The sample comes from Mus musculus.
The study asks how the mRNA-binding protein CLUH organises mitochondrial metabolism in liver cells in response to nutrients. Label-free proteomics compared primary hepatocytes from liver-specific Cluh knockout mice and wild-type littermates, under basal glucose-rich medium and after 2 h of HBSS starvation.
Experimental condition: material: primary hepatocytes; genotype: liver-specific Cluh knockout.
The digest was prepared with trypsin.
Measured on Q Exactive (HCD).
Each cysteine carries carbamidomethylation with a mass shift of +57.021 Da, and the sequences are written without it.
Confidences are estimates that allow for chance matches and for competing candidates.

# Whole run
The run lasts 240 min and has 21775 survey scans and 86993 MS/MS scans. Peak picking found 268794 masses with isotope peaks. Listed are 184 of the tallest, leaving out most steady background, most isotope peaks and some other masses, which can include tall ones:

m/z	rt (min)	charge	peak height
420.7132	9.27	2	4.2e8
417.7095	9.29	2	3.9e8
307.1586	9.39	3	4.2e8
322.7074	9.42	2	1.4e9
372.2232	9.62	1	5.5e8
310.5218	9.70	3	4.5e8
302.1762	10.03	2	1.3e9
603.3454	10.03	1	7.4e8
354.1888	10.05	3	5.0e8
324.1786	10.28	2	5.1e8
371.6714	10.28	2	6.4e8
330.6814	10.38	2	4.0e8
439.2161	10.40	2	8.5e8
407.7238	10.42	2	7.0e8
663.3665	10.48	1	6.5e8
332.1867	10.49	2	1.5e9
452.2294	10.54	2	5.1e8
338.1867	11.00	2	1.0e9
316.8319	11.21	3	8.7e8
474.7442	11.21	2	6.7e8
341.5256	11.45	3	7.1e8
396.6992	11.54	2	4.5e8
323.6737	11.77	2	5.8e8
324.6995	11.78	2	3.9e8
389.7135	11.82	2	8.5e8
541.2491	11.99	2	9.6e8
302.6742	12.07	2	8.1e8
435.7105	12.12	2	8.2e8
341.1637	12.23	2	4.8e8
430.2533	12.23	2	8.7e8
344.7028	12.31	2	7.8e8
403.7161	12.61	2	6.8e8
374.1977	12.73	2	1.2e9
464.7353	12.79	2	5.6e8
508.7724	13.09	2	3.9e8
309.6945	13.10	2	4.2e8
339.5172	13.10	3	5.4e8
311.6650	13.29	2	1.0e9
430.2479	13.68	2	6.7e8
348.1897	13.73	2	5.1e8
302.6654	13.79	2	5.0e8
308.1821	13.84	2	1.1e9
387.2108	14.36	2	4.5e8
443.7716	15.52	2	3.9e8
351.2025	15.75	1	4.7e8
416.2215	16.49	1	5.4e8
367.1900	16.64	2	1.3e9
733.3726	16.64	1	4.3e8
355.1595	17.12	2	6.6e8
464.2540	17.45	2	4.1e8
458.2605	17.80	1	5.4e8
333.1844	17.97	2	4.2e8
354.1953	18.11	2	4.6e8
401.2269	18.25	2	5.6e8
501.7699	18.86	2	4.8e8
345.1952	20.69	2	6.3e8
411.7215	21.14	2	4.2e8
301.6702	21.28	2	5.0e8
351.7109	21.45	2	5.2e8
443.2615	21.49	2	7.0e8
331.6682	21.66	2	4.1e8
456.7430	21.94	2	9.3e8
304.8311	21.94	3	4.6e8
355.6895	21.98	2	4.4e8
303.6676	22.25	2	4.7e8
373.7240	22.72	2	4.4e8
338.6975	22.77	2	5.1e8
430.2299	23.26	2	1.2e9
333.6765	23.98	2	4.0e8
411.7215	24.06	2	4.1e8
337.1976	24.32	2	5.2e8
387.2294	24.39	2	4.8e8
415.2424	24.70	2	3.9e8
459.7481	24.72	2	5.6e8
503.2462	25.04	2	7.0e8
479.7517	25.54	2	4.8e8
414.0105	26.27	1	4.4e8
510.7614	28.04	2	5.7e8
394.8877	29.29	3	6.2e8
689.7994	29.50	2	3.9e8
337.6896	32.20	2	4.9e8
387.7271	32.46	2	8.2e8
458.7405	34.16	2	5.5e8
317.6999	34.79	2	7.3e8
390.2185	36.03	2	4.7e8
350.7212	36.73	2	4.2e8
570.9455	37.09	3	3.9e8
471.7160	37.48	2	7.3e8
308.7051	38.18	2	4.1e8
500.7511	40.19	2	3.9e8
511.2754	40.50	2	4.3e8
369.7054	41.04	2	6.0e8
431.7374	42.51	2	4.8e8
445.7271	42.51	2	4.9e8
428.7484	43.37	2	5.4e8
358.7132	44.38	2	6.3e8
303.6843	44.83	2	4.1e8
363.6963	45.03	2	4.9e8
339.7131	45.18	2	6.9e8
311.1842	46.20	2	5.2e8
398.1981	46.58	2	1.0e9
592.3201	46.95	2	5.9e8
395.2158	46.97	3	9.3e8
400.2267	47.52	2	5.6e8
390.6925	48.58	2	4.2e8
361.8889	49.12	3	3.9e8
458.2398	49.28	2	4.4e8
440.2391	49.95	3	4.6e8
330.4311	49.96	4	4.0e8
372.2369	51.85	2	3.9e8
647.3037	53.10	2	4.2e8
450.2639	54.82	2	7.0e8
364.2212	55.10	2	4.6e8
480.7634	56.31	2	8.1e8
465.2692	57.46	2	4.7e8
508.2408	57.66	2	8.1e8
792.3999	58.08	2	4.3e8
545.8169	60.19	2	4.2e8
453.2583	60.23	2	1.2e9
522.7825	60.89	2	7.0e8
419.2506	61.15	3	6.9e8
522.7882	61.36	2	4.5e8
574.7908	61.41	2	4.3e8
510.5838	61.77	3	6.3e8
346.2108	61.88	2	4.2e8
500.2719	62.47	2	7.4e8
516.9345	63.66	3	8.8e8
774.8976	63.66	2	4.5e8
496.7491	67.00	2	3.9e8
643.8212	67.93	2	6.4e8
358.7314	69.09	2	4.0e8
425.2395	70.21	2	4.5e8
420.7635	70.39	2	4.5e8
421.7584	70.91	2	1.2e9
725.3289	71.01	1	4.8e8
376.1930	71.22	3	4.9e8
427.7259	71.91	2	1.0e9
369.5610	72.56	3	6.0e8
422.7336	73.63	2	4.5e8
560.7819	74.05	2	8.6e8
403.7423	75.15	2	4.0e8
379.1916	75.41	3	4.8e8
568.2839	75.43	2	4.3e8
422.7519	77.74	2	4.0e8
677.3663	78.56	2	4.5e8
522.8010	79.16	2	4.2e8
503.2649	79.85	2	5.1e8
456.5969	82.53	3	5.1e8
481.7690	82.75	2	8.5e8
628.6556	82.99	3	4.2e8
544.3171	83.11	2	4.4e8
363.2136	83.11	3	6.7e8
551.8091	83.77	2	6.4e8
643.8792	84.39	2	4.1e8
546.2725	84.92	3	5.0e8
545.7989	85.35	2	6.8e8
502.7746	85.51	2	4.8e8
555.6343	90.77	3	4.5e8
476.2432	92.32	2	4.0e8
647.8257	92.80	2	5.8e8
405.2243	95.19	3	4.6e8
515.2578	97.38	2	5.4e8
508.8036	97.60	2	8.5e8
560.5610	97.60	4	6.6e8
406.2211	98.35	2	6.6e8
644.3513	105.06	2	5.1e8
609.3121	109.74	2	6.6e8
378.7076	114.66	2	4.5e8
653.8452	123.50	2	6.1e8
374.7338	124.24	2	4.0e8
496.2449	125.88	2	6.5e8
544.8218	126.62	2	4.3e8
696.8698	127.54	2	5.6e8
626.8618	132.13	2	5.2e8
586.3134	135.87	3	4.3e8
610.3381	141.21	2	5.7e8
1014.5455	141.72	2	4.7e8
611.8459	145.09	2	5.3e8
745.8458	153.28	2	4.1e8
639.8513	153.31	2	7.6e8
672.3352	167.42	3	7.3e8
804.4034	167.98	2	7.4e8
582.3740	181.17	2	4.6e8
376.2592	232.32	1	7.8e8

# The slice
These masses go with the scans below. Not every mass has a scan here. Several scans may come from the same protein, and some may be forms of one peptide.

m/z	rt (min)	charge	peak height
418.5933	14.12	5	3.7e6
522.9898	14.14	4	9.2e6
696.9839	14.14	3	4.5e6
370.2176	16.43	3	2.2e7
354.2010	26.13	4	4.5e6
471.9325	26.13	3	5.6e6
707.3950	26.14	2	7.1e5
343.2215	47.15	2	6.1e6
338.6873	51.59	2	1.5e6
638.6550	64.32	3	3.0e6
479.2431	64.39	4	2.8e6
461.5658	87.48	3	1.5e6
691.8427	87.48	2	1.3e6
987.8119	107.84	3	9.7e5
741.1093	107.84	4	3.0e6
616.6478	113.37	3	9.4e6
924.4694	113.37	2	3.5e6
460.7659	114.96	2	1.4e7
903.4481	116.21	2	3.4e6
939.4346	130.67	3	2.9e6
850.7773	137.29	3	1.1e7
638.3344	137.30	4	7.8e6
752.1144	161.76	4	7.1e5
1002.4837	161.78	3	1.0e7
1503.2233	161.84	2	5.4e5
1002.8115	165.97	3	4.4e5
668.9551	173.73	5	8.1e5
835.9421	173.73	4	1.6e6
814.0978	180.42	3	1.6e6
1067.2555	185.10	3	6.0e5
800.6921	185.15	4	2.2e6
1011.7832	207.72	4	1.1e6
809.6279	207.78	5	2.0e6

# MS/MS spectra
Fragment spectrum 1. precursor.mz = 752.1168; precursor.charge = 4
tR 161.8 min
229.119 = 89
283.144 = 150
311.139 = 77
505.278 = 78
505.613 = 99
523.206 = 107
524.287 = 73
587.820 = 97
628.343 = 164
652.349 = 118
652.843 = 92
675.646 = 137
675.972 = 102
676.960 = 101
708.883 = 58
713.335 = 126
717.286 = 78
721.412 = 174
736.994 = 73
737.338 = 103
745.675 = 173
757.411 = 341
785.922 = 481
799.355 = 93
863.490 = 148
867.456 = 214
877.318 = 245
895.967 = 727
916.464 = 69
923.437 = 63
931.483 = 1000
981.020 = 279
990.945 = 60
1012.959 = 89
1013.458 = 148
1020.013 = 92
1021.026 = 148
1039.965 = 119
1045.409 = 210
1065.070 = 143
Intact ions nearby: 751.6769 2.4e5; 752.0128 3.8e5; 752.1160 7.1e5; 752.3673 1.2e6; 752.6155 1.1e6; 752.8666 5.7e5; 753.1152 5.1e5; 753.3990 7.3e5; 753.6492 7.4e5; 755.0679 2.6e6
Fragment annotation: 283.144 a2 | 311.139 b2 | 505.278 y12(3+) | 505.613 y12(3+)+i | 524.287 y13(3+) | 587.820 y9(2+) | 652.349 y10(2+) | 708.883 y11(2+) | 717.286 b5 | 721.412 y5 | 757.411 y12(2+) | 785.922 y13(2+) | 867.456 y14(2+) | 877.318 b6 | 895.967 y15(2+) | 916.464 y7-17 | 931.483 y16(2+) | 981.020 y17(2+) | 1045.409 b8 | 1065.070 y19(2+)
Ranking:
  YFYDQCPAVAGYGPIEQLPDYNRIR	90%
Protein: Cytochrome b-c1 complex subunit 1, mitochondrial (Uqcrc1, Q9CZ13)

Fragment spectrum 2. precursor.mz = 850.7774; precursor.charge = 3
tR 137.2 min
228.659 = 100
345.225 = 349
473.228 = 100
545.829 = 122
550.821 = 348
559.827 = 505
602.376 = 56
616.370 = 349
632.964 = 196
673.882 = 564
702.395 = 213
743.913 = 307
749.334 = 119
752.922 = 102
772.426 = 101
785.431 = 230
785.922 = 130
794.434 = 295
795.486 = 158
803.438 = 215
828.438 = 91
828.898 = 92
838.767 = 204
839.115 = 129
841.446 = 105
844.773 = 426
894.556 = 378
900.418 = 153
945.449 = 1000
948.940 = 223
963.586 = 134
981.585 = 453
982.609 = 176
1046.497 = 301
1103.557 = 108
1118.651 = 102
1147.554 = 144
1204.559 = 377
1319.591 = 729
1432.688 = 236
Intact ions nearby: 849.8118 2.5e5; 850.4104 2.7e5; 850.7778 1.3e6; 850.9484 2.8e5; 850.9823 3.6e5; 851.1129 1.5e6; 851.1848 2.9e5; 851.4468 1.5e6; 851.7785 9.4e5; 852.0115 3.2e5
Fragment annotation: 345.225 y3 | 473.228 y8(2+) | 550.821 b10-18(2+) | 559.827 b10(2+) | 616.370 b11(2+) | 673.882 b12(2+) | 702.395 b13(2+) | 743.913 b14-18(2+) | 749.334 y6 | 752.922 b14(2+) | 794.434 b15-18(2+) | 795.486 b7 | 803.438 b15(2+) | 828.898 y15(2+) | 844.773 prec-18(3+) | 894.556 b8 | 945.449 y8 | 963.586 b9-18 | 981.585 b9 | 1046.497 y9 | 1103.557 b20(2+) | 1118.651 b10 | 1147.554 y10 | 1204.559 y11 | 1319.591 y12 | 1432.688 y13
Ranking:
  NILRNALVSHLDGTTPVCEDIGR	99%
Protein: Cytochrome b-c1 complex subunit 1, mitochondrial (Uqcrc1, Q9CZ13)

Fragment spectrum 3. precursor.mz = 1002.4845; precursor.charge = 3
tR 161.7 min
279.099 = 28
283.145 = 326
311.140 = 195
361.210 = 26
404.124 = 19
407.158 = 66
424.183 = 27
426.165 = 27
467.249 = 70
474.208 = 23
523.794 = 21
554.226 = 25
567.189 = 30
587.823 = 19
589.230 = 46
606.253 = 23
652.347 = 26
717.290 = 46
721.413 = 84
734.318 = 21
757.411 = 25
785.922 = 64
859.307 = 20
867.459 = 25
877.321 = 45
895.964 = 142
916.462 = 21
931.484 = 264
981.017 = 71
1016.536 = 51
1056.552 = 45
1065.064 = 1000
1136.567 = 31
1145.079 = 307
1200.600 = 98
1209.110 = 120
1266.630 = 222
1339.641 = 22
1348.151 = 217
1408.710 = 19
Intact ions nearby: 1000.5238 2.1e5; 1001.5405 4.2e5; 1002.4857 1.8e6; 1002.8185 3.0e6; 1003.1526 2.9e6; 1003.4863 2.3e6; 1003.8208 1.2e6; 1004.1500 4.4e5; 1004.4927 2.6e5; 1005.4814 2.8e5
Same neutral mass as scan 1, at another charge and at about the same time. Recurring here: scan 1's y10(2+), y12(2+), y13(2+), y14(2+), y15(2+), y16(2+), y17(2+) and y19(2+).
Fragment annotation: 279.099 int YD | 283.145 a2 | 311.140 b2 | 361.210 y5(2+) | 404.124 int DQC | 407.158 int YDQ | 426.165 int FYD | 467.249 y7(2+) | 474.208 b3 | 523.794 y8(2+) | 554.226 int FYDQ | 567.189 int YDQC | 587.823 y9(2+) | 589.230 b4 | 652.347 y10(2+) | 717.290 b5 | 721.413 y5 | 757.411 y12(2+) | 785.922 y13(2+) | 859.307 b6-18 | 867.459 y14(2+) | 877.321 b6 | 895.964 y15(2+) | 916.462 y7-17 | 931.484 y16(2+) | 981.017 y17(2+) | 1016.536 y18(2+) | 1056.552 y19-17(2+) | 1065.064 y19(2+) | 1136.567 y20-17(2+) | 1145.079 y20(2+) | 1200.600 y21-17(2+) | 1209.110 y21(2+) | 1266.630 y22(2+) | 1339.641 y23-17(2+) | 1348.151 y23(2+)
Ranking:
  YFYDQCPAVAGYGPIEQLPDYNRIR	99%
Protein: Cytochrome b-c1 complex subunit 1, mitochondrial (Uqcrc1, Q9CZ13)

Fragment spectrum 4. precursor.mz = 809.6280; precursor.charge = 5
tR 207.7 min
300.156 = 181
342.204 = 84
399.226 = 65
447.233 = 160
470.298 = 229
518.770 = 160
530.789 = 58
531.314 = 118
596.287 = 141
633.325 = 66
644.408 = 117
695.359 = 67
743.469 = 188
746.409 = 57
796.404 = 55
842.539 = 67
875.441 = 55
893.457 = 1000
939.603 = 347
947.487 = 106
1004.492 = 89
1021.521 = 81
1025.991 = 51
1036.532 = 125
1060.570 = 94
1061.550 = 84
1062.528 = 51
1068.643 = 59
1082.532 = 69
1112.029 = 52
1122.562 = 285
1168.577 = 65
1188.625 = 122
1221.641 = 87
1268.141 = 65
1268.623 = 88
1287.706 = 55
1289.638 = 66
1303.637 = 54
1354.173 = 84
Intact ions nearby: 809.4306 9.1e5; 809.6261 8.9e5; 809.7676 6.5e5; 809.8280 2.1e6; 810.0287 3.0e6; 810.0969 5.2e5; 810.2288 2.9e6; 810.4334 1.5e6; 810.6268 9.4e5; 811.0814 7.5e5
Fragment annotation: 300.156 b3 | 342.204 int LEV | 399.226 b4 | 470.298 y9(2+) | 531.314 y5 | 644.408 y6 | 695.359 b19(3+) | 743.469 y7 | 842.539 y8 | 939.603 y9 | 1068.643 y10 | 1082.532 b20-17(2+)
Ranking:
  GLEVTAYSPLGSSDRAWRHPDEPVLLEEPVVLALAEK	90%
Protein: Aldo-keto reductase family 1 member A1 (Akr1a1, Q9JII6)

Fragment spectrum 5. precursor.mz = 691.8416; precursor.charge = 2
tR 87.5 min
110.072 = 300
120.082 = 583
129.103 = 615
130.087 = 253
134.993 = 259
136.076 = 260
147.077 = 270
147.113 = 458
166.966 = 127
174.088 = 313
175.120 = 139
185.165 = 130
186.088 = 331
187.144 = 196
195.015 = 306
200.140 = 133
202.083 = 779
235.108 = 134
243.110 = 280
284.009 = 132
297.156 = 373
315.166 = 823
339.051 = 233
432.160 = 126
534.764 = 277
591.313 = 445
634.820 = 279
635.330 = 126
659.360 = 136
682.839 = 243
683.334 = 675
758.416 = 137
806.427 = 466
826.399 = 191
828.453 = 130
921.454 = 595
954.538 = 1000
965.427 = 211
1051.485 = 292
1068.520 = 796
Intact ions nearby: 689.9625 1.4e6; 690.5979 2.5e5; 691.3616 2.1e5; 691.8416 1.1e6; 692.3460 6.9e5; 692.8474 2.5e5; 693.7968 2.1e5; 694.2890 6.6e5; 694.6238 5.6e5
Fragment annotation: 120.082 imm. F | 129.103 y1-18 | 130.087 y1-17 | 147.113 y1 | 174.088 a2 | 202.083 b2 | 297.156 b3-18 | 315.166 b3 | 534.764 y8(2+) | 591.313 y9(2+) | 634.820 y10(2+) | 659.360 y5 | 682.839 prec-18(2+) | 683.334 prec-17(2+) | 806.427 y6 | 921.454 y7 | 1051.485 y8-17 | 1068.520 y8
Ranking:
  NSLFDFQRNNK	90%
Protein: Fibrinogen alpha chain (Fga, E9PV24)

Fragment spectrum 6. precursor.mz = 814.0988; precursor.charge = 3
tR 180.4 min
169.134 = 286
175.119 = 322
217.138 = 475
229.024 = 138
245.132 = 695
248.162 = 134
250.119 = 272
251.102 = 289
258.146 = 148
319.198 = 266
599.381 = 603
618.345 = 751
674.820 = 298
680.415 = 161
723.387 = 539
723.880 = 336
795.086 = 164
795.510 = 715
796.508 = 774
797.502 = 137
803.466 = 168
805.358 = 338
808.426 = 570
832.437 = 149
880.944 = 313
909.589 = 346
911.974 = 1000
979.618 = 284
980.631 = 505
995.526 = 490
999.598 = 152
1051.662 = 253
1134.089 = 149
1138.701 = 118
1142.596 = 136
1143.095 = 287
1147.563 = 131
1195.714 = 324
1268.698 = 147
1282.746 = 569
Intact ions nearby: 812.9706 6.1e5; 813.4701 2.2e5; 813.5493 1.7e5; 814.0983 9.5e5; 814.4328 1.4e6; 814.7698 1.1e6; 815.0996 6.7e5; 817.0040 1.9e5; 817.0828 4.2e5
Fragment annotation: 175.119 y1 | 618.345 y5 | 680.415 b6 | 723.387 y12(2+) | 808.426 prec-17(3+) | 832.437 y7 | 880.944 y14(2+) | 911.974 b15(2+) | 995.526 b8 | 1134.089 y19-17(2+) | 1142.596 y19(2+) | 1143.095 y19(2+)+i
Ranking:
  RIPLAEWESRIQEVDAQMLR	90%
Protein: Cytochrome b-c1 complex subunit 1, mitochondrial (Uqcrc1, Q9CZ13)

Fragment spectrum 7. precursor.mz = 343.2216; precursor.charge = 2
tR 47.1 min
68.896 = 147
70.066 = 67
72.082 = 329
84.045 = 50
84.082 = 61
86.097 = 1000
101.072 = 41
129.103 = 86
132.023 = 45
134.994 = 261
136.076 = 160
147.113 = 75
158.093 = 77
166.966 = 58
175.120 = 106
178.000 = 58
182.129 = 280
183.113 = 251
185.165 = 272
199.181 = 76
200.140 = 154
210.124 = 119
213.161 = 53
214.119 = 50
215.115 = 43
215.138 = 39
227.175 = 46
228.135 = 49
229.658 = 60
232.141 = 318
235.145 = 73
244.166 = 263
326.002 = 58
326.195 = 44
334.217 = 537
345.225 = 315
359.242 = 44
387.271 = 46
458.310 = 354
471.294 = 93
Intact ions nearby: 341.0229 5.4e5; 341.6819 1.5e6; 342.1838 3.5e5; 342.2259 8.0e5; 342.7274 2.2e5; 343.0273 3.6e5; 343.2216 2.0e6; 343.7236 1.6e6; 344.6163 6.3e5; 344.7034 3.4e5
Fragment annotation: no ion series assigned
Ranking: none found

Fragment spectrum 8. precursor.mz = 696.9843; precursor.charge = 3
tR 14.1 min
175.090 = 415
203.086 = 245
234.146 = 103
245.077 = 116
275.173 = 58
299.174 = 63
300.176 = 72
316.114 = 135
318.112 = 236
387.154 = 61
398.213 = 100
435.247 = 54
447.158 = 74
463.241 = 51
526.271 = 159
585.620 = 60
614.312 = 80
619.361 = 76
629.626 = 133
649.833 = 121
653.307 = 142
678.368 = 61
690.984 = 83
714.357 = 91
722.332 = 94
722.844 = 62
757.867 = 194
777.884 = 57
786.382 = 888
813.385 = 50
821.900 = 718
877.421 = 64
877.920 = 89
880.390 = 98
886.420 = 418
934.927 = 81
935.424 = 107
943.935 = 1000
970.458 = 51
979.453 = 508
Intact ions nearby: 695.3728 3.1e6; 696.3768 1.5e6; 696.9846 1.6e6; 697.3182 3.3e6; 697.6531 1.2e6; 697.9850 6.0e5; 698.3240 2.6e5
Fragment annotation: 175.090 a2 | 203.086 b2 | 245.077 int DE | 316.114 int ADE | 318.112 b3 | 387.154 int ADEA | 447.158 b4 | 614.312 y10(2+) | 629.626 y17(3+) | 649.833 y11(2+) | 653.307 y18(3+) | 690.984 prec-18(3+) | 714.357 y12(2+) | 757.867 y13(2+) | 786.382 y14(2+) | 813.385 y15-17(2+) | 821.900 y15(2+) | 877.421 y16-18(2+) | 877.920 y16-18(2+)+i | 886.420 y16(2+) | 934.927 y17-18(2+) | 935.424 y17-17(2+) | 943.935 y17(2+) | 970.458 y18-18(2+) | 979.453 y18(2+)
Ranking:
  MADEAGSEAHREGETRNTK	99%
Protein: Fibrinogen alpha chain (Fga, E9PV24)

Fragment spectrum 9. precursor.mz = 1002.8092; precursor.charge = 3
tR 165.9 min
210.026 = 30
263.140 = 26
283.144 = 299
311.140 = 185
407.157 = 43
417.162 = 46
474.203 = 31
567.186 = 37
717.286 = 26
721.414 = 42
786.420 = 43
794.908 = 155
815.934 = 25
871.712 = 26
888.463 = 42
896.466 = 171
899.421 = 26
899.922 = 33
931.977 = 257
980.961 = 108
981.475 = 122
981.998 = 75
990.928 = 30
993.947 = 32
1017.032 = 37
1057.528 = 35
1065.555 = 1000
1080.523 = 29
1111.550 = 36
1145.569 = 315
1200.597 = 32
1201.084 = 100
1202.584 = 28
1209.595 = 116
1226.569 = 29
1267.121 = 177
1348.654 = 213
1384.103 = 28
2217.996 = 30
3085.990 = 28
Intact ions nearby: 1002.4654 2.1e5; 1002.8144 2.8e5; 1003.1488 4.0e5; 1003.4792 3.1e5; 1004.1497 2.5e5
Compared with scan 1, this peptide measures about 0.97 Da heavier. Shared peaks include that scan's b2, b5 and y5. Moved by the same mass, divided by the ion's charge: scan 1's y13(2+) to 786.420, y15(2+) to 896.466, y16(2+) to 931.977, y19(2+) to 1065.555.
Fragment annotation: 283.144 a2 | 311.140 b2 | 407.157 int YDQ | 474.203 b3 | 567.186 int YDQC | 717.286 b5 | 721.414 y5 | 786.420 y13(2+) | 896.466 y15(2+) | 931.977 y16(2+) | 1017.032 y18(2+) | 1065.555 y19(2+) | 1145.569 y20(2+) | 1200.597 y21-18(2+) | 1201.084 y21-17(2+) | 1209.595 y21(2+) | 1267.121 y22(2+) | 1348.654 y23(2+)
Ranking:
  YFYDQCPAVAGYGPIEQ(deam)LPDYNRIR	75%
Protein: Cytochrome b-c1 complex subunit 1, mitochondrial (Uqcrc1, Q9CZ13), if the peptide is right

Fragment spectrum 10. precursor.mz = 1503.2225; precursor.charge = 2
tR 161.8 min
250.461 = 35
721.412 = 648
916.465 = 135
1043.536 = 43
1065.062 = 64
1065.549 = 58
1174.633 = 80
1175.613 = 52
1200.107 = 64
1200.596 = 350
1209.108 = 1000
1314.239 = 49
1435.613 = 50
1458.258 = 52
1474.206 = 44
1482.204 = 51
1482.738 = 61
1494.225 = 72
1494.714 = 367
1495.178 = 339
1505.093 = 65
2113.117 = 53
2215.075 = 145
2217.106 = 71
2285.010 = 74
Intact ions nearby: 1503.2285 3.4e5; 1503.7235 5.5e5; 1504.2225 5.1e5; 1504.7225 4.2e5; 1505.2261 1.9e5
Same neutral mass as scan 3, at another charge and at about the same time. Shared peaks include that scan's y5, y19(2+) and y21(2+).
Fragment annotation: 721.412 y5 | 916.465 y7-17 | 1065.062 y19(2+) | 1174.633 y9 | 1200.107 y21-18(2+) | 1200.596 y21-17(2+) | 1209.108 y21(2+) | 1435.613 b12 | 1494.225 prec-18(2+) | 1494.714 prec-17(2+) | 2285.010 b20
Ranking:
  YFYDQCPAVAGYGPIEQLPDYNRIR	60%
Protein: Cytochrome b-c1 complex subunit 1, mitochondrial (Uqcrc1, Q9CZ13), if the peptide is right

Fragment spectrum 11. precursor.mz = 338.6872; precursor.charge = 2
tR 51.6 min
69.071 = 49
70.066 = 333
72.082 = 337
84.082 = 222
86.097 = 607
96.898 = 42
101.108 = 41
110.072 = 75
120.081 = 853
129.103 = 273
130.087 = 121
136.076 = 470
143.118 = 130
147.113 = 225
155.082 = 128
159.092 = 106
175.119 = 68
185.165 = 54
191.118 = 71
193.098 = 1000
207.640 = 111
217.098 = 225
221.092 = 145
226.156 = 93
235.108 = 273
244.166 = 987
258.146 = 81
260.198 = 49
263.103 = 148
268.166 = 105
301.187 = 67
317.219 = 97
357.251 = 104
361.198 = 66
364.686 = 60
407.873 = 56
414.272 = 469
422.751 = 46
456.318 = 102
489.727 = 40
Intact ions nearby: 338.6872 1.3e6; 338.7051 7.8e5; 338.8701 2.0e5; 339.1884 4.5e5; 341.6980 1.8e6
Fragment annotation: no ion series assigned
Ranking: none found

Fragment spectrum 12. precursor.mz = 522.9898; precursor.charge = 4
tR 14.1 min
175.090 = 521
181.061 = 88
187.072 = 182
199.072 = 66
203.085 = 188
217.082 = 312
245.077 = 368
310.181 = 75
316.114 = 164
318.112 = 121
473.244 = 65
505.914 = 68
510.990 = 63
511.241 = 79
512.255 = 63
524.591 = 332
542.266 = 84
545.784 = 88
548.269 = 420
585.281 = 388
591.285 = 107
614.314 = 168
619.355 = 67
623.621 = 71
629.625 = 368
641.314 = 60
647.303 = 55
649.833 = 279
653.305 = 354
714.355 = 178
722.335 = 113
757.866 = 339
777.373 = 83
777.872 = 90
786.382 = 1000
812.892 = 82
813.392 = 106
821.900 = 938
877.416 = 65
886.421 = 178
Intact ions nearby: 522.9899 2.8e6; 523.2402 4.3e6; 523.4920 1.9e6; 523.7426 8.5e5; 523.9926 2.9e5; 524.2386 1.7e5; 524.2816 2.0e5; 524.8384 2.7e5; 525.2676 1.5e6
The same neutral mass as scan 8, in a different charge state and at about the same time. Shared peaks include scan 8's y11(2+), y12(2+), y13(2+), y14(2+), y15(2+), y16(2+), y17(3+) and y18(3+).
Fragment annotation: 175.090 a2 | 187.072 int AD | 199.072 int SE-18 | 203.085 b2 | 217.082 int SE | 245.077 int DE | 310.181 y5(2+) | 316.114 int ADE | 318.112 b3 | 473.244 int TRNT | 524.591 y14(3+) | 545.784 y9(2+) | 548.269 y15(3+) | 591.285 y16(3+) | 614.314 y10(2+) | 619.355 y5 | 629.625 y17(3+) | 641.314 y11-17(2+) | 649.833 y11(2+) | 653.305 y18(3+) | 714.355 y12(2+) | 757.866 y13(2+) | 777.373 y14-18(2+) | 777.872 y14-17(2+) | 786.382 y14(2+) | 812.892 y15-18(2+) | 813.392 y15-17(2+) | 821.900 y15(2+) | 877.416 y16-18(2+) | 886.421 y16(2+)
Ranking:
  MADEAGSEAHREGETRNTK	99%
Protein: Fibrinogen alpha chain (Fga, E9PV24)

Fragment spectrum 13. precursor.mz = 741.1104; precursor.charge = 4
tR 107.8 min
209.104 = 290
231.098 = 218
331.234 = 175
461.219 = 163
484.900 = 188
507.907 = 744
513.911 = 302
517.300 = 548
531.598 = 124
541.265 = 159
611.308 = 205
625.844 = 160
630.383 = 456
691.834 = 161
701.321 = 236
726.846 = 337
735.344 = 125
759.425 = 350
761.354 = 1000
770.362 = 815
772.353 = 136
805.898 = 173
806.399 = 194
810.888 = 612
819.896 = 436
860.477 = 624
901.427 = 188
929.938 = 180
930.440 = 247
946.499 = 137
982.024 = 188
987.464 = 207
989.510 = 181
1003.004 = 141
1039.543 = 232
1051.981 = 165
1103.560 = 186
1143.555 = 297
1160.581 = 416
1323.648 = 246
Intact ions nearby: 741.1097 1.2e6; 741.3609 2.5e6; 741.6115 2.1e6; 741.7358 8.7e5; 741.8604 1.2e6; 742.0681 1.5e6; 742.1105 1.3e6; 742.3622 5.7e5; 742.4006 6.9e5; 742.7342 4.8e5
Fragment annotation: 209.104 b2 | 231.098 int ET | 331.234 y3 | 461.219 b12(3+) | 484.900 b13(3+) | 513.911 b14(3+) | 517.300 y5 | 611.308 b11(2+) | 630.383 y6 | 701.321 b19(3+) | 726.846 b13(2+) | 759.425 y7 | 761.354 b14-18(2+) | 770.362 b14(2+) | 810.888 b15-18(2+) | 819.896 b15(2+) | 860.477 y8 | 901.427 b16(2+) | 929.938 b17(2+) | 930.440 b17(2+)+i | 989.510 y9 | 1103.560 y10 | 1143.555 y11-17 | 1160.581 y11 | 1323.648 y12
Ranking:
  HALSAGYRHIDCASVYGNETEIGEALK	99%
Protein: Aldo-keto reductase family 1 member A1 (Akr1a1, Q9JII6)

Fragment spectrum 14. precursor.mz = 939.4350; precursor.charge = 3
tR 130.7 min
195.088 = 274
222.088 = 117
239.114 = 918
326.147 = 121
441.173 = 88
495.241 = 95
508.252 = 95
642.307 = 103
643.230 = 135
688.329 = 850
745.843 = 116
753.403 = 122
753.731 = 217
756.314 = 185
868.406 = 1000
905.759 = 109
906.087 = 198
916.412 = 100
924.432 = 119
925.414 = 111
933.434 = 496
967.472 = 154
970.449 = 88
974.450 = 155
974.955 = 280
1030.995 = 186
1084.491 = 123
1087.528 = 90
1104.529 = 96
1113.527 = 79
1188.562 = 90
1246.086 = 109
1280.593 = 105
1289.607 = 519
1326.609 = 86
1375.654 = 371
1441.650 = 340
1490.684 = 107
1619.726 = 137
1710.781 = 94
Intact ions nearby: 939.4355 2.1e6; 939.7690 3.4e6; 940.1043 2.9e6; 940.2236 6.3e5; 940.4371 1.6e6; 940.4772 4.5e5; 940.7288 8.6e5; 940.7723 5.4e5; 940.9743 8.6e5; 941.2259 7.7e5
Fragment annotation: 239.114 b2 | 326.147 b3 | 441.173 b4 | 495.241 y5 | 508.252 int PSSHV | 642.307 y6 | 643.230 b6 | 688.329 y13(2+) | 745.843 y14(2+) | 756.314 b7 | 868.406 y8 | 916.412 b17-18(2+) | 925.414 b17(2+) | 933.434 prec-18(3+) | 967.472 y9 | 970.449 b9 | 974.450 y18(2+) | 974.955 b18(2+) | 1030.995 y19(2+) | 1084.491 b10 | 1087.528 y20(2+) | 1104.529 y10 | 1188.562 y22(2+) | 1246.086 y23(2+) | 1280.593 y24-18(2+) | 1289.607 y24(2+) | 1326.609 b12 | 1375.654 y13 | 1441.650 b13 | 1490.684 y14 | 1619.726 y15
Ranking:
  THSDSDILTNIEDPSSHVPEFSSSSK	99%
Protein: Fibrinogen alpha chain (Fga, E9PV24)

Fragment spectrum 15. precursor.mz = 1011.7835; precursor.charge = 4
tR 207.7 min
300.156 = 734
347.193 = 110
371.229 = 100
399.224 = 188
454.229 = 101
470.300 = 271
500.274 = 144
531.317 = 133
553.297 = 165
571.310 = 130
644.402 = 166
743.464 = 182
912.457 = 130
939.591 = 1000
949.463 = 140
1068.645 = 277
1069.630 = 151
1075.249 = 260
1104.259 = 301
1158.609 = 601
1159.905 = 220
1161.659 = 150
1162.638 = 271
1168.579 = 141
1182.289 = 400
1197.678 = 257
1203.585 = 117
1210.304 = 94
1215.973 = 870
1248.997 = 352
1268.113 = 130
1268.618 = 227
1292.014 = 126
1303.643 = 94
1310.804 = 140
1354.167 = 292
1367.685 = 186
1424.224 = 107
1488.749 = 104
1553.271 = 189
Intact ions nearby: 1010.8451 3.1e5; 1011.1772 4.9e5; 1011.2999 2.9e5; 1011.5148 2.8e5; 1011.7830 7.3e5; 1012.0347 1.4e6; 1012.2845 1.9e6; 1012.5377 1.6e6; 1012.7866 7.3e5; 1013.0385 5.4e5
The same neutral mass as scan 4, in a different charge state and at about the same time. Recurring here: scan 4's b3, b4, y5, y6, y7, y9, y9(2+) and y10.
Fragment annotation: 300.156 b3 | 347.193 y3 | 371.229 a4 | 399.224 b4 | 470.300 y9(2+) | 500.274 b5 | 531.317 y5 | 553.297 b6-18 | 571.310 b6 | 644.402 y6 | 743.464 y7 | 939.591 y9 | 1068.645 y10 | 1075.249 y29(3+) | 1104.259 y30(3+) | 1158.609 y31(3+) | 1182.289 y32(3+) | 1197.678 y11 | 1215.973 y33(3+) | 1248.997 y34(3+) | 1292.014 y35(3+) | 1367.685 b25(2+) | 1424.224 b26(2+) | 1488.749 b27(2+) | 1553.271 b28(2+)
Ranking:
  GLEVTAYSPLGSSDRAWRHPDEPVLLEEPVVLALAEK	90%
Protein: Aldo-keto reductase family 1 member A1 (Akr1a1, Q9JII6)

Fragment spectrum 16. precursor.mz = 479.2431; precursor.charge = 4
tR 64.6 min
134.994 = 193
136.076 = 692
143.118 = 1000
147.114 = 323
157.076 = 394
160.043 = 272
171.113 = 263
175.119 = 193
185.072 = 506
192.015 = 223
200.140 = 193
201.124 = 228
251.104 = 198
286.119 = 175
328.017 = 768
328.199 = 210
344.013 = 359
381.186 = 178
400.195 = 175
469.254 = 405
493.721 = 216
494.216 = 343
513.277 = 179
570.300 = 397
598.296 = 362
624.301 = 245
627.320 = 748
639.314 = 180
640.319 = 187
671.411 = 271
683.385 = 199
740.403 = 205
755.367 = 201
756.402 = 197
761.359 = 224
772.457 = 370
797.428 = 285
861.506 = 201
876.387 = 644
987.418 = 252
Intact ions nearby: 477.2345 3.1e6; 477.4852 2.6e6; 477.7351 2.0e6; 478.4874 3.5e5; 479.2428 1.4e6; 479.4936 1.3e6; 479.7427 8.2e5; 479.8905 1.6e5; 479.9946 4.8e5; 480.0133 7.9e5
Fragment annotation: 136.076 imm. Y | 143.118 a2 | 147.114 y1 | 171.113 b2 | 381.186 y6(2+) | 400.195 int NRE | 469.254 y4 | 493.721 y8-18(2+) | 494.216 y8-17(2+) | 513.277 int NREI | 570.300 b5 | 598.296 y5 | 683.385 b6 | 761.359 y6 | 797.428 b7 | 876.387 y7 | 987.418 y8-17
Ranking:
  AVNREINLQDYEGHQK	99%
Protein: Fibrinogen alpha chain (Fga, E9PV24)

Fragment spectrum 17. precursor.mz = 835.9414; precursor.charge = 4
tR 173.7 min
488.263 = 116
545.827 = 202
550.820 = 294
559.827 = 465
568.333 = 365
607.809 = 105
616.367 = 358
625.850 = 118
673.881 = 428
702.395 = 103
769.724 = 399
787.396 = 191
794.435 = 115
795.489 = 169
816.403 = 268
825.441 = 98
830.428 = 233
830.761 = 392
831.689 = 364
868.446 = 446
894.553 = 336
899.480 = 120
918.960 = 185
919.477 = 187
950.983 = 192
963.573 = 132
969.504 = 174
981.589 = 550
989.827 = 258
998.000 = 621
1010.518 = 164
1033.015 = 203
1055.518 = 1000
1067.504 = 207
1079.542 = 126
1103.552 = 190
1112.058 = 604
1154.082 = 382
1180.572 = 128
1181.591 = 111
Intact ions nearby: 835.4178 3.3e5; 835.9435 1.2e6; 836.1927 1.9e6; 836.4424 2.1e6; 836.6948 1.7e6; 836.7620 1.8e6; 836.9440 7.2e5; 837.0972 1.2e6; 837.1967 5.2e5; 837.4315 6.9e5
Relative to scan 2, this peptide measures about 790.43 Da heavier. The peaks in common include scan 2's b7, b8, b9, b10(2+), b11(2+), b12(2+), b13(2+) and b20(2+). Shifted by that mass, divided by the ion's charge: scan 2's y8(2+) to 868.446 (y15(2+) here).
Fragment annotation: 550.820 b10-18(2+) | 559.827 b10(2+) | 568.333 y10(2+) | 616.367 b11(2+) | 625.850 y11(2+) | 673.881 b12(2+) | 702.395 b13(2+) | 787.396 y21(3+) | 794.435 b15-18(2+) | 795.489 b7 | 816.403 y22(3+) | 831.689 prec-17(4+) | 868.446 y15(2+) | 894.553 b8 | 918.960 y16(2+) | 963.573 b9-18 | 969.504 y17(2+) | 981.589 b9 | 998.000 y18(2+) | 1055.518 y19(2+) | 1103.552 b20(2+) | 1112.058 y20(2+) | 1180.572 y21(2+)
Ranking:
  NILRNALVSHLDGTTPVCEDIGRSLLTYGR	90%
Protein: Cytochrome b-c1 complex subunit 1, mitochondrial (Uqcrc1, Q9CZ13)

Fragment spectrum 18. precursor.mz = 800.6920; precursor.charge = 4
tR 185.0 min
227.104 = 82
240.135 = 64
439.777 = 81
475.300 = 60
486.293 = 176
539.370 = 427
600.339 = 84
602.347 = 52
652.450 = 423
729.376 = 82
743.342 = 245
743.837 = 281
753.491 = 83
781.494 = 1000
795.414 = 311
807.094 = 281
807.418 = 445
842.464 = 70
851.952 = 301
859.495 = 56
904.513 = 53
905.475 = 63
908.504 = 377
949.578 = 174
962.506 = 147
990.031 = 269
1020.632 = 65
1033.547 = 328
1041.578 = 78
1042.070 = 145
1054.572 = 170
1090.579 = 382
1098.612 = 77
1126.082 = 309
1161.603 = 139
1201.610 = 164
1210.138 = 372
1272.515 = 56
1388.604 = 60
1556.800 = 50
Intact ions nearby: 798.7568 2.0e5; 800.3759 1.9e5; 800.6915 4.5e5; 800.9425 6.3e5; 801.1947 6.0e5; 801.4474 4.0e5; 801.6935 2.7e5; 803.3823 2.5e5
Fragment annotation: 227.104 int EP | 240.135 int PAA | 439.777 b8(2+) | 475.300 b9(2+) | 486.293 y4 | 539.370 b5 | 600.339 y5 | 602.347 b12-18(2+) | 652.450 b6 | 729.376 y6 | 781.494 b7 | 795.414 y13(2+) | 807.094 y21(3+) | 842.464 y7 | 851.952 y14(2+) | 905.475 b24(3+) | 908.504 y15(2+) | 949.578 b9 | 990.031 y16(2+) | 1020.632 b10 | 1033.547 y17(2+) | 1041.578 b19(2+) | 1090.579 y18(2+) | 1126.082 y19(2+) | 1161.603 y20(2+) | 1201.610 y21-17(2+) | 1210.138 y21(2+)
Ranking:
  VRGLLIEPAANSYLLAERDLYLENPEIK	99%
Protein: Protein-glutamine gamma-glutamyltransferase 2 (Tgm2, P21981)

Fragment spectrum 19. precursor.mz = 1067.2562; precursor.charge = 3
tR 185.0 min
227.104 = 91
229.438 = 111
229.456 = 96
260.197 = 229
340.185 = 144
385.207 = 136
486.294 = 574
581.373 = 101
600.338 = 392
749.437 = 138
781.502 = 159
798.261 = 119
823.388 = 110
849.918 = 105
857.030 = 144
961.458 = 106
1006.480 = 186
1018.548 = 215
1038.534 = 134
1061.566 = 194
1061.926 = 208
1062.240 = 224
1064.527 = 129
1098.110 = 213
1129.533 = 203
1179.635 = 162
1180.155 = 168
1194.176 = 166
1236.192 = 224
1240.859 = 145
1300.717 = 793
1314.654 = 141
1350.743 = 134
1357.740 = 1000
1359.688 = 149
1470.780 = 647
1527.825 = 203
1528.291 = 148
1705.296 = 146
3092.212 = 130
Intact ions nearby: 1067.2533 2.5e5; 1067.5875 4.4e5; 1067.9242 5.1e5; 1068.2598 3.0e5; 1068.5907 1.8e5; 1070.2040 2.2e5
The same neutral mass as scan 18, at another charge and at about the same time. The peaks in common include scan 18's b7, y4 and y5.
Fragment annotation: 227.104 int EP | 260.197 y2 | 486.294 y4 | 600.338 y5 | 749.437 b14(2+) | 781.502 b7 | 1061.566 prec-17(3+) | 1098.110 b20(2+) | 1179.635 b21(2+) | 1236.192 b22(2+) | 1300.717 b23(2+) | 1357.740 b24(2+) | 1470.780 b26(2+)
Ranking:
  VRGLLIEPAANSYLLAERDLYLENPEIK	90%
Protein: Protein-glutamine gamma-glutamyltransferase 2 (Tgm2, P21981)

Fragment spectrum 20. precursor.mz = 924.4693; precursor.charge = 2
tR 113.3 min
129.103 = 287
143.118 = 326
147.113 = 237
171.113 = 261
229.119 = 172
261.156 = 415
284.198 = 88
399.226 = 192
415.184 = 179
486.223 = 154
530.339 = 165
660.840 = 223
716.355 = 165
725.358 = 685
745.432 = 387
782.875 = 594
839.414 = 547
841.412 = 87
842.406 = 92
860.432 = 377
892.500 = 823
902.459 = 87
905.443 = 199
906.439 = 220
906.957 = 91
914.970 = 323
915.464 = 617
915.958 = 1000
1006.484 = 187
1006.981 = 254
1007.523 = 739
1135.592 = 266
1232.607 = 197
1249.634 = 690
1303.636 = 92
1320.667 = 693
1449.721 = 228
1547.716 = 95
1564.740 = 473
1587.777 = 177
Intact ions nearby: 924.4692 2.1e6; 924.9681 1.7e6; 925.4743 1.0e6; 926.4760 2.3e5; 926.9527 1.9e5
Fragment annotation: 129.103 y1-18 | 143.118 a2 | 147.113 y1 | 171.113 b2 | 229.119 int ID | 261.156 y2 | 284.198 b3 | 399.226 b4 | 530.339 y4 | 660.840 y11(2+) | 716.355 y12-18(2+) | 725.358 y12(2+) | 745.432 y6 | 782.875 y13(2+) | 839.414 y14(2+) | 841.412 b8 | 842.406 b15-18(2+) | 892.500 y7 | 915.464 prec-18(2+) | 915.958 prec-17(2+) | 1007.523 y8 | 1135.592 y9 | 1232.607 y10-17 | 1249.634 y10 | 1303.636 y11-17 | 1320.667 y11 | 1449.721 y12 | 1547.716 y13-17 | 1564.740 y13 | 1587.777 b14
Ranking:
  GLIDEANQDFTNRINK	99%
Protein: Fibrinogen alpha chain (Fga, E9PV24)

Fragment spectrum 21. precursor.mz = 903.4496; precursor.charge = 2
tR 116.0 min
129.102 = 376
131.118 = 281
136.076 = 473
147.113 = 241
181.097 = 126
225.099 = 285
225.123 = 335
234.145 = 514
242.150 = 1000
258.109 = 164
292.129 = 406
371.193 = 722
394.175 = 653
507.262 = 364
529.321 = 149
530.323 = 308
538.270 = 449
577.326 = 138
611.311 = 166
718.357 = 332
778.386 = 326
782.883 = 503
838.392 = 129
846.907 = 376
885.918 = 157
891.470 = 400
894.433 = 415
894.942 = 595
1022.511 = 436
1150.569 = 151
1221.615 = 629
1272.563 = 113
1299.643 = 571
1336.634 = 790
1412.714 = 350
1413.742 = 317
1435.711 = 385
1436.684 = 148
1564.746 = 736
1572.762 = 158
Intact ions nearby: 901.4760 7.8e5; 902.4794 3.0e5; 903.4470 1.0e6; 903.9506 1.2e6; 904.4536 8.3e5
Fragment annotation: 129.102 y1-18 | 147.113 y1 | 225.123 b2-17 | 234.145 y2 | 242.150 b2 | 258.109 int QE | 371.193 b3 | 394.175 y3 | 507.262 y4 | 611.311 y10(2+) | 718.357 y12(2+) | 778.386 y6 | 782.883 y13(2+) | 838.392 y14-17(2+) | 846.907 y14(2+) | 891.470 y7 | 894.433 prec-18(2+) | 894.942 prec-17(2+) | 1022.511 y8 | 1150.569 y9 | 1221.615 y10 | 1299.643 b11 | 1336.634 y11 | 1412.714 b12 | 1435.711 y12 | 1564.746 y13 | 1572.762 b13
Ranking:
  IQEVDAQMLRDICSK	99%
Protein: Cytochrome b-c1 complex subunit 1, mitochondrial (Uqcrc1, Q9CZ13)

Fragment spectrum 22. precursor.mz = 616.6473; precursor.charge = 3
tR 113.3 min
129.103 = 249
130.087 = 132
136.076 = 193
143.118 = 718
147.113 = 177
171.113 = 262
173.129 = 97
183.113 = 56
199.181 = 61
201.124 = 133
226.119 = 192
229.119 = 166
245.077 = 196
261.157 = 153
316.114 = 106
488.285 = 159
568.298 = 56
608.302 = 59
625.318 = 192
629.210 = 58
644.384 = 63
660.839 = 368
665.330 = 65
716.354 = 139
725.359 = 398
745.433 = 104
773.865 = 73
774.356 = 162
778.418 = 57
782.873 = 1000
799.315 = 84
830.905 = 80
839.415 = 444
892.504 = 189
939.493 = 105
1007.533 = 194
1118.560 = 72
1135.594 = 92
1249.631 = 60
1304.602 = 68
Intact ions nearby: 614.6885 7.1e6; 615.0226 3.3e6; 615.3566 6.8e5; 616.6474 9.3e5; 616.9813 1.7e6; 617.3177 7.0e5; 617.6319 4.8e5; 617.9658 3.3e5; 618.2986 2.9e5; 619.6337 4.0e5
The same neutral mass as scan 20, in a different charge state and at about the same time. Recurring here: that scan's y7, y8, y9, y10, y11(2+), y12(2+), y13(2+) and y14(2+).
Fragment annotation: 129.103 y1-18 | 130.087 y1-17 | 143.118 a2 | 147.113 y1 | 171.113 b2 | 201.124 int ID-28 | 229.119 int ID | 245.077 int DE | 261.157 y2 | 316.114 int DEA | 568.298 y9(2+) | 625.318 y10(2+) | 644.384 y5 | 660.839 y11(2+) | 716.354 y12-18(2+) | 725.359 y12(2+) | 745.433 y6 | 773.865 y13-18(2+) | 774.356 y13-17(2+) | 782.873 y13(2+) | 830.905 y14-17(2+) | 839.415 y14(2+) | 892.504 y7 | 1007.533 y8 | 1118.560 y9-17 | 1135.594 y9 | 1249.631 y10
Ranking:
  GLIDEANQDFTNRINK	99%
Protein: Fibrinogen alpha chain (Fga, E9PV24)

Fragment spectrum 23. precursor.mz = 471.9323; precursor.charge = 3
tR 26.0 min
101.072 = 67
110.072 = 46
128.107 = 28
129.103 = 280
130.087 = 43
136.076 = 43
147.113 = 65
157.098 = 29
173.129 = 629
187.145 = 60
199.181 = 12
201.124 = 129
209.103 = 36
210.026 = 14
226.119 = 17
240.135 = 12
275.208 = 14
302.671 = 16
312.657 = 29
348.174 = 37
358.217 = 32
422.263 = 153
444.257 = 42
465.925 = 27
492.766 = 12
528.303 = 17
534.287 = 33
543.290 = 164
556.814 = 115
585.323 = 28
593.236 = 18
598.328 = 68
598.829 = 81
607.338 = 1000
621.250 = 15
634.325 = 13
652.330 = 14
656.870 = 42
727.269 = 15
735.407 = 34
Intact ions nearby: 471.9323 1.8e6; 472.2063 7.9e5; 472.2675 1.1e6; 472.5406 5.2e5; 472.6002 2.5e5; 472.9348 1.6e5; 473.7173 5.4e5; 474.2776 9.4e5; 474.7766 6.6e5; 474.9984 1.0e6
Fragment annotation: 129.103 y1-18 | 130.087 y1-17 | 147.113 y1 | 173.129 y3(2+) | 201.124 b2 | 422.263 y7(2+) | 465.925 prec-18(3+) | 528.303 y9(2+) | 556.814 y10(2+) | 598.328 y11-18(2+) | 598.829 y11-17(2+) | 607.338 y11(2+) | 656.870 y12(2+)
Ranking:
  TVTGPDGRREVVK	99%
Protein: Fibrinogen alpha chain (Fga, E9PV24)

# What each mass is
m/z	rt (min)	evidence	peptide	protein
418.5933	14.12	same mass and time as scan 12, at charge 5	MADEAGSEAHREGETRNTK	Fga
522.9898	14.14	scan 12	MADEAGSEAHREGETRNTK	Fga
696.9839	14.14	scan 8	MADEAGSEAHREGETRNTK	Fga
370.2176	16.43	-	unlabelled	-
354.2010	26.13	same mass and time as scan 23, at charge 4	TVTGPDGRREVVK	Fga
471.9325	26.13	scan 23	TVTGPDGRREVVK	Fga
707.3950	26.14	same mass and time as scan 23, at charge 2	TVTGPDGRREVVK	Fga
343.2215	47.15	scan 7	unlabelled	-
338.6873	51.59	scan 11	unlabelled	-
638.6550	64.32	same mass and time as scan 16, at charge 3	AVNREINLQDYEGHQK	Fga
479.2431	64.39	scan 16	AVNREINLQDYEGHQK	Fga
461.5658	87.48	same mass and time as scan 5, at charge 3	NSLFDFQRNNK	Fga
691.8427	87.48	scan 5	NSLFDFQRNNK	Fga
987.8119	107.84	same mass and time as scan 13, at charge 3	HALSAGYRHIDCASVYGNETEIGEALK	Akr1a1
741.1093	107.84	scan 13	HALSAGYRHIDCASVYGNETEIGEALK	Akr1a1
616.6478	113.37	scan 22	GLIDEANQDFTNRINK	Fga
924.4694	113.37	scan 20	GLIDEANQDFTNRINK	Fga
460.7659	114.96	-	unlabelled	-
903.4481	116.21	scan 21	IQEVDAQMLRDICSK	Uqcrc1
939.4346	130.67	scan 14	THSDSDILTNIEDPSSHVPEFSSSSK	Fga
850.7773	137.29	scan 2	NILRNALVSHLDGTTPVCEDIGR	Uqcrc1
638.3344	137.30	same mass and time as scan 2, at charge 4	NILRNALVSHLDGTTPVCEDIGR	Uqcrc1
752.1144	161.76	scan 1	YFYDQCPAVAGYGPIEQLPDYNRIR	Uqcrc1
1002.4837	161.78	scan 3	YFYDQCPAVAGYGPIEQLPDYNRIR	Uqcrc1
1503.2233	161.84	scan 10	YFYDQCPAVAGYGPIEQLPDYNRIR (uncertain)	Uqcrc1, if the peptide is right
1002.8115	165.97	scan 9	YFYDQCPAVAGYGPIEQ(deam)LPDYNRIR (uncertain)	Uqcrc1, if the peptide is right
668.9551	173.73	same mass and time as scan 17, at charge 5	NILRNALVSHLDGTTPVCEDIGRSLLTYGR	Uqcrc1
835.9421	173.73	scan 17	NILRNALVSHLDGTTPVCEDIGRSLLTYGR	Uqcrc1
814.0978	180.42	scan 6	RIPLAEWESRIQEVDAQMLR	Uqcrc1
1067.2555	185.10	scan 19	VRGLLIEPAANSYLLAERDLYLENPEIK	Tgm2
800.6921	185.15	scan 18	VRGLLIEPAANSYLLAERDLYLENPEIK	Tgm2
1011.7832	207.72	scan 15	GLEVTAYSPLGSSDRAWRHPDEPVLLEEPVVLALAEK	Akr1a1
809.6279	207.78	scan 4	GLEVTAYSPLGSSDRAWRHPDEPVLLEEPVVLALAEK	Akr1a1

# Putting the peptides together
- Scans 1, 2, 3, 6, 17 and 21: 5 peptides of Cytochrome b-c1 complex subunit 1, mitochondrial (Uqcrc1, Q9CZ13). These scans cover residues 393-472 of its 480 residues. Scans 9 and 10 may belong here too.
- Scans 4, 13 and 15: 2 peptides of Aldo-keto reductase family 1 member A1 (Akr1a1, Q9JII6). These scans cover residues 35-61 and 204-240 of its 325 residues.
- Scans 5, 8, 12, 14, 16, 20, 22 and 23: 6 peptides of Fibrinogen alpha chain (Fga, E9PV24). These scans cover residues 73-88, 91-101, 188-203, 415-427, 486-511 and 525-543 of its 789 residues.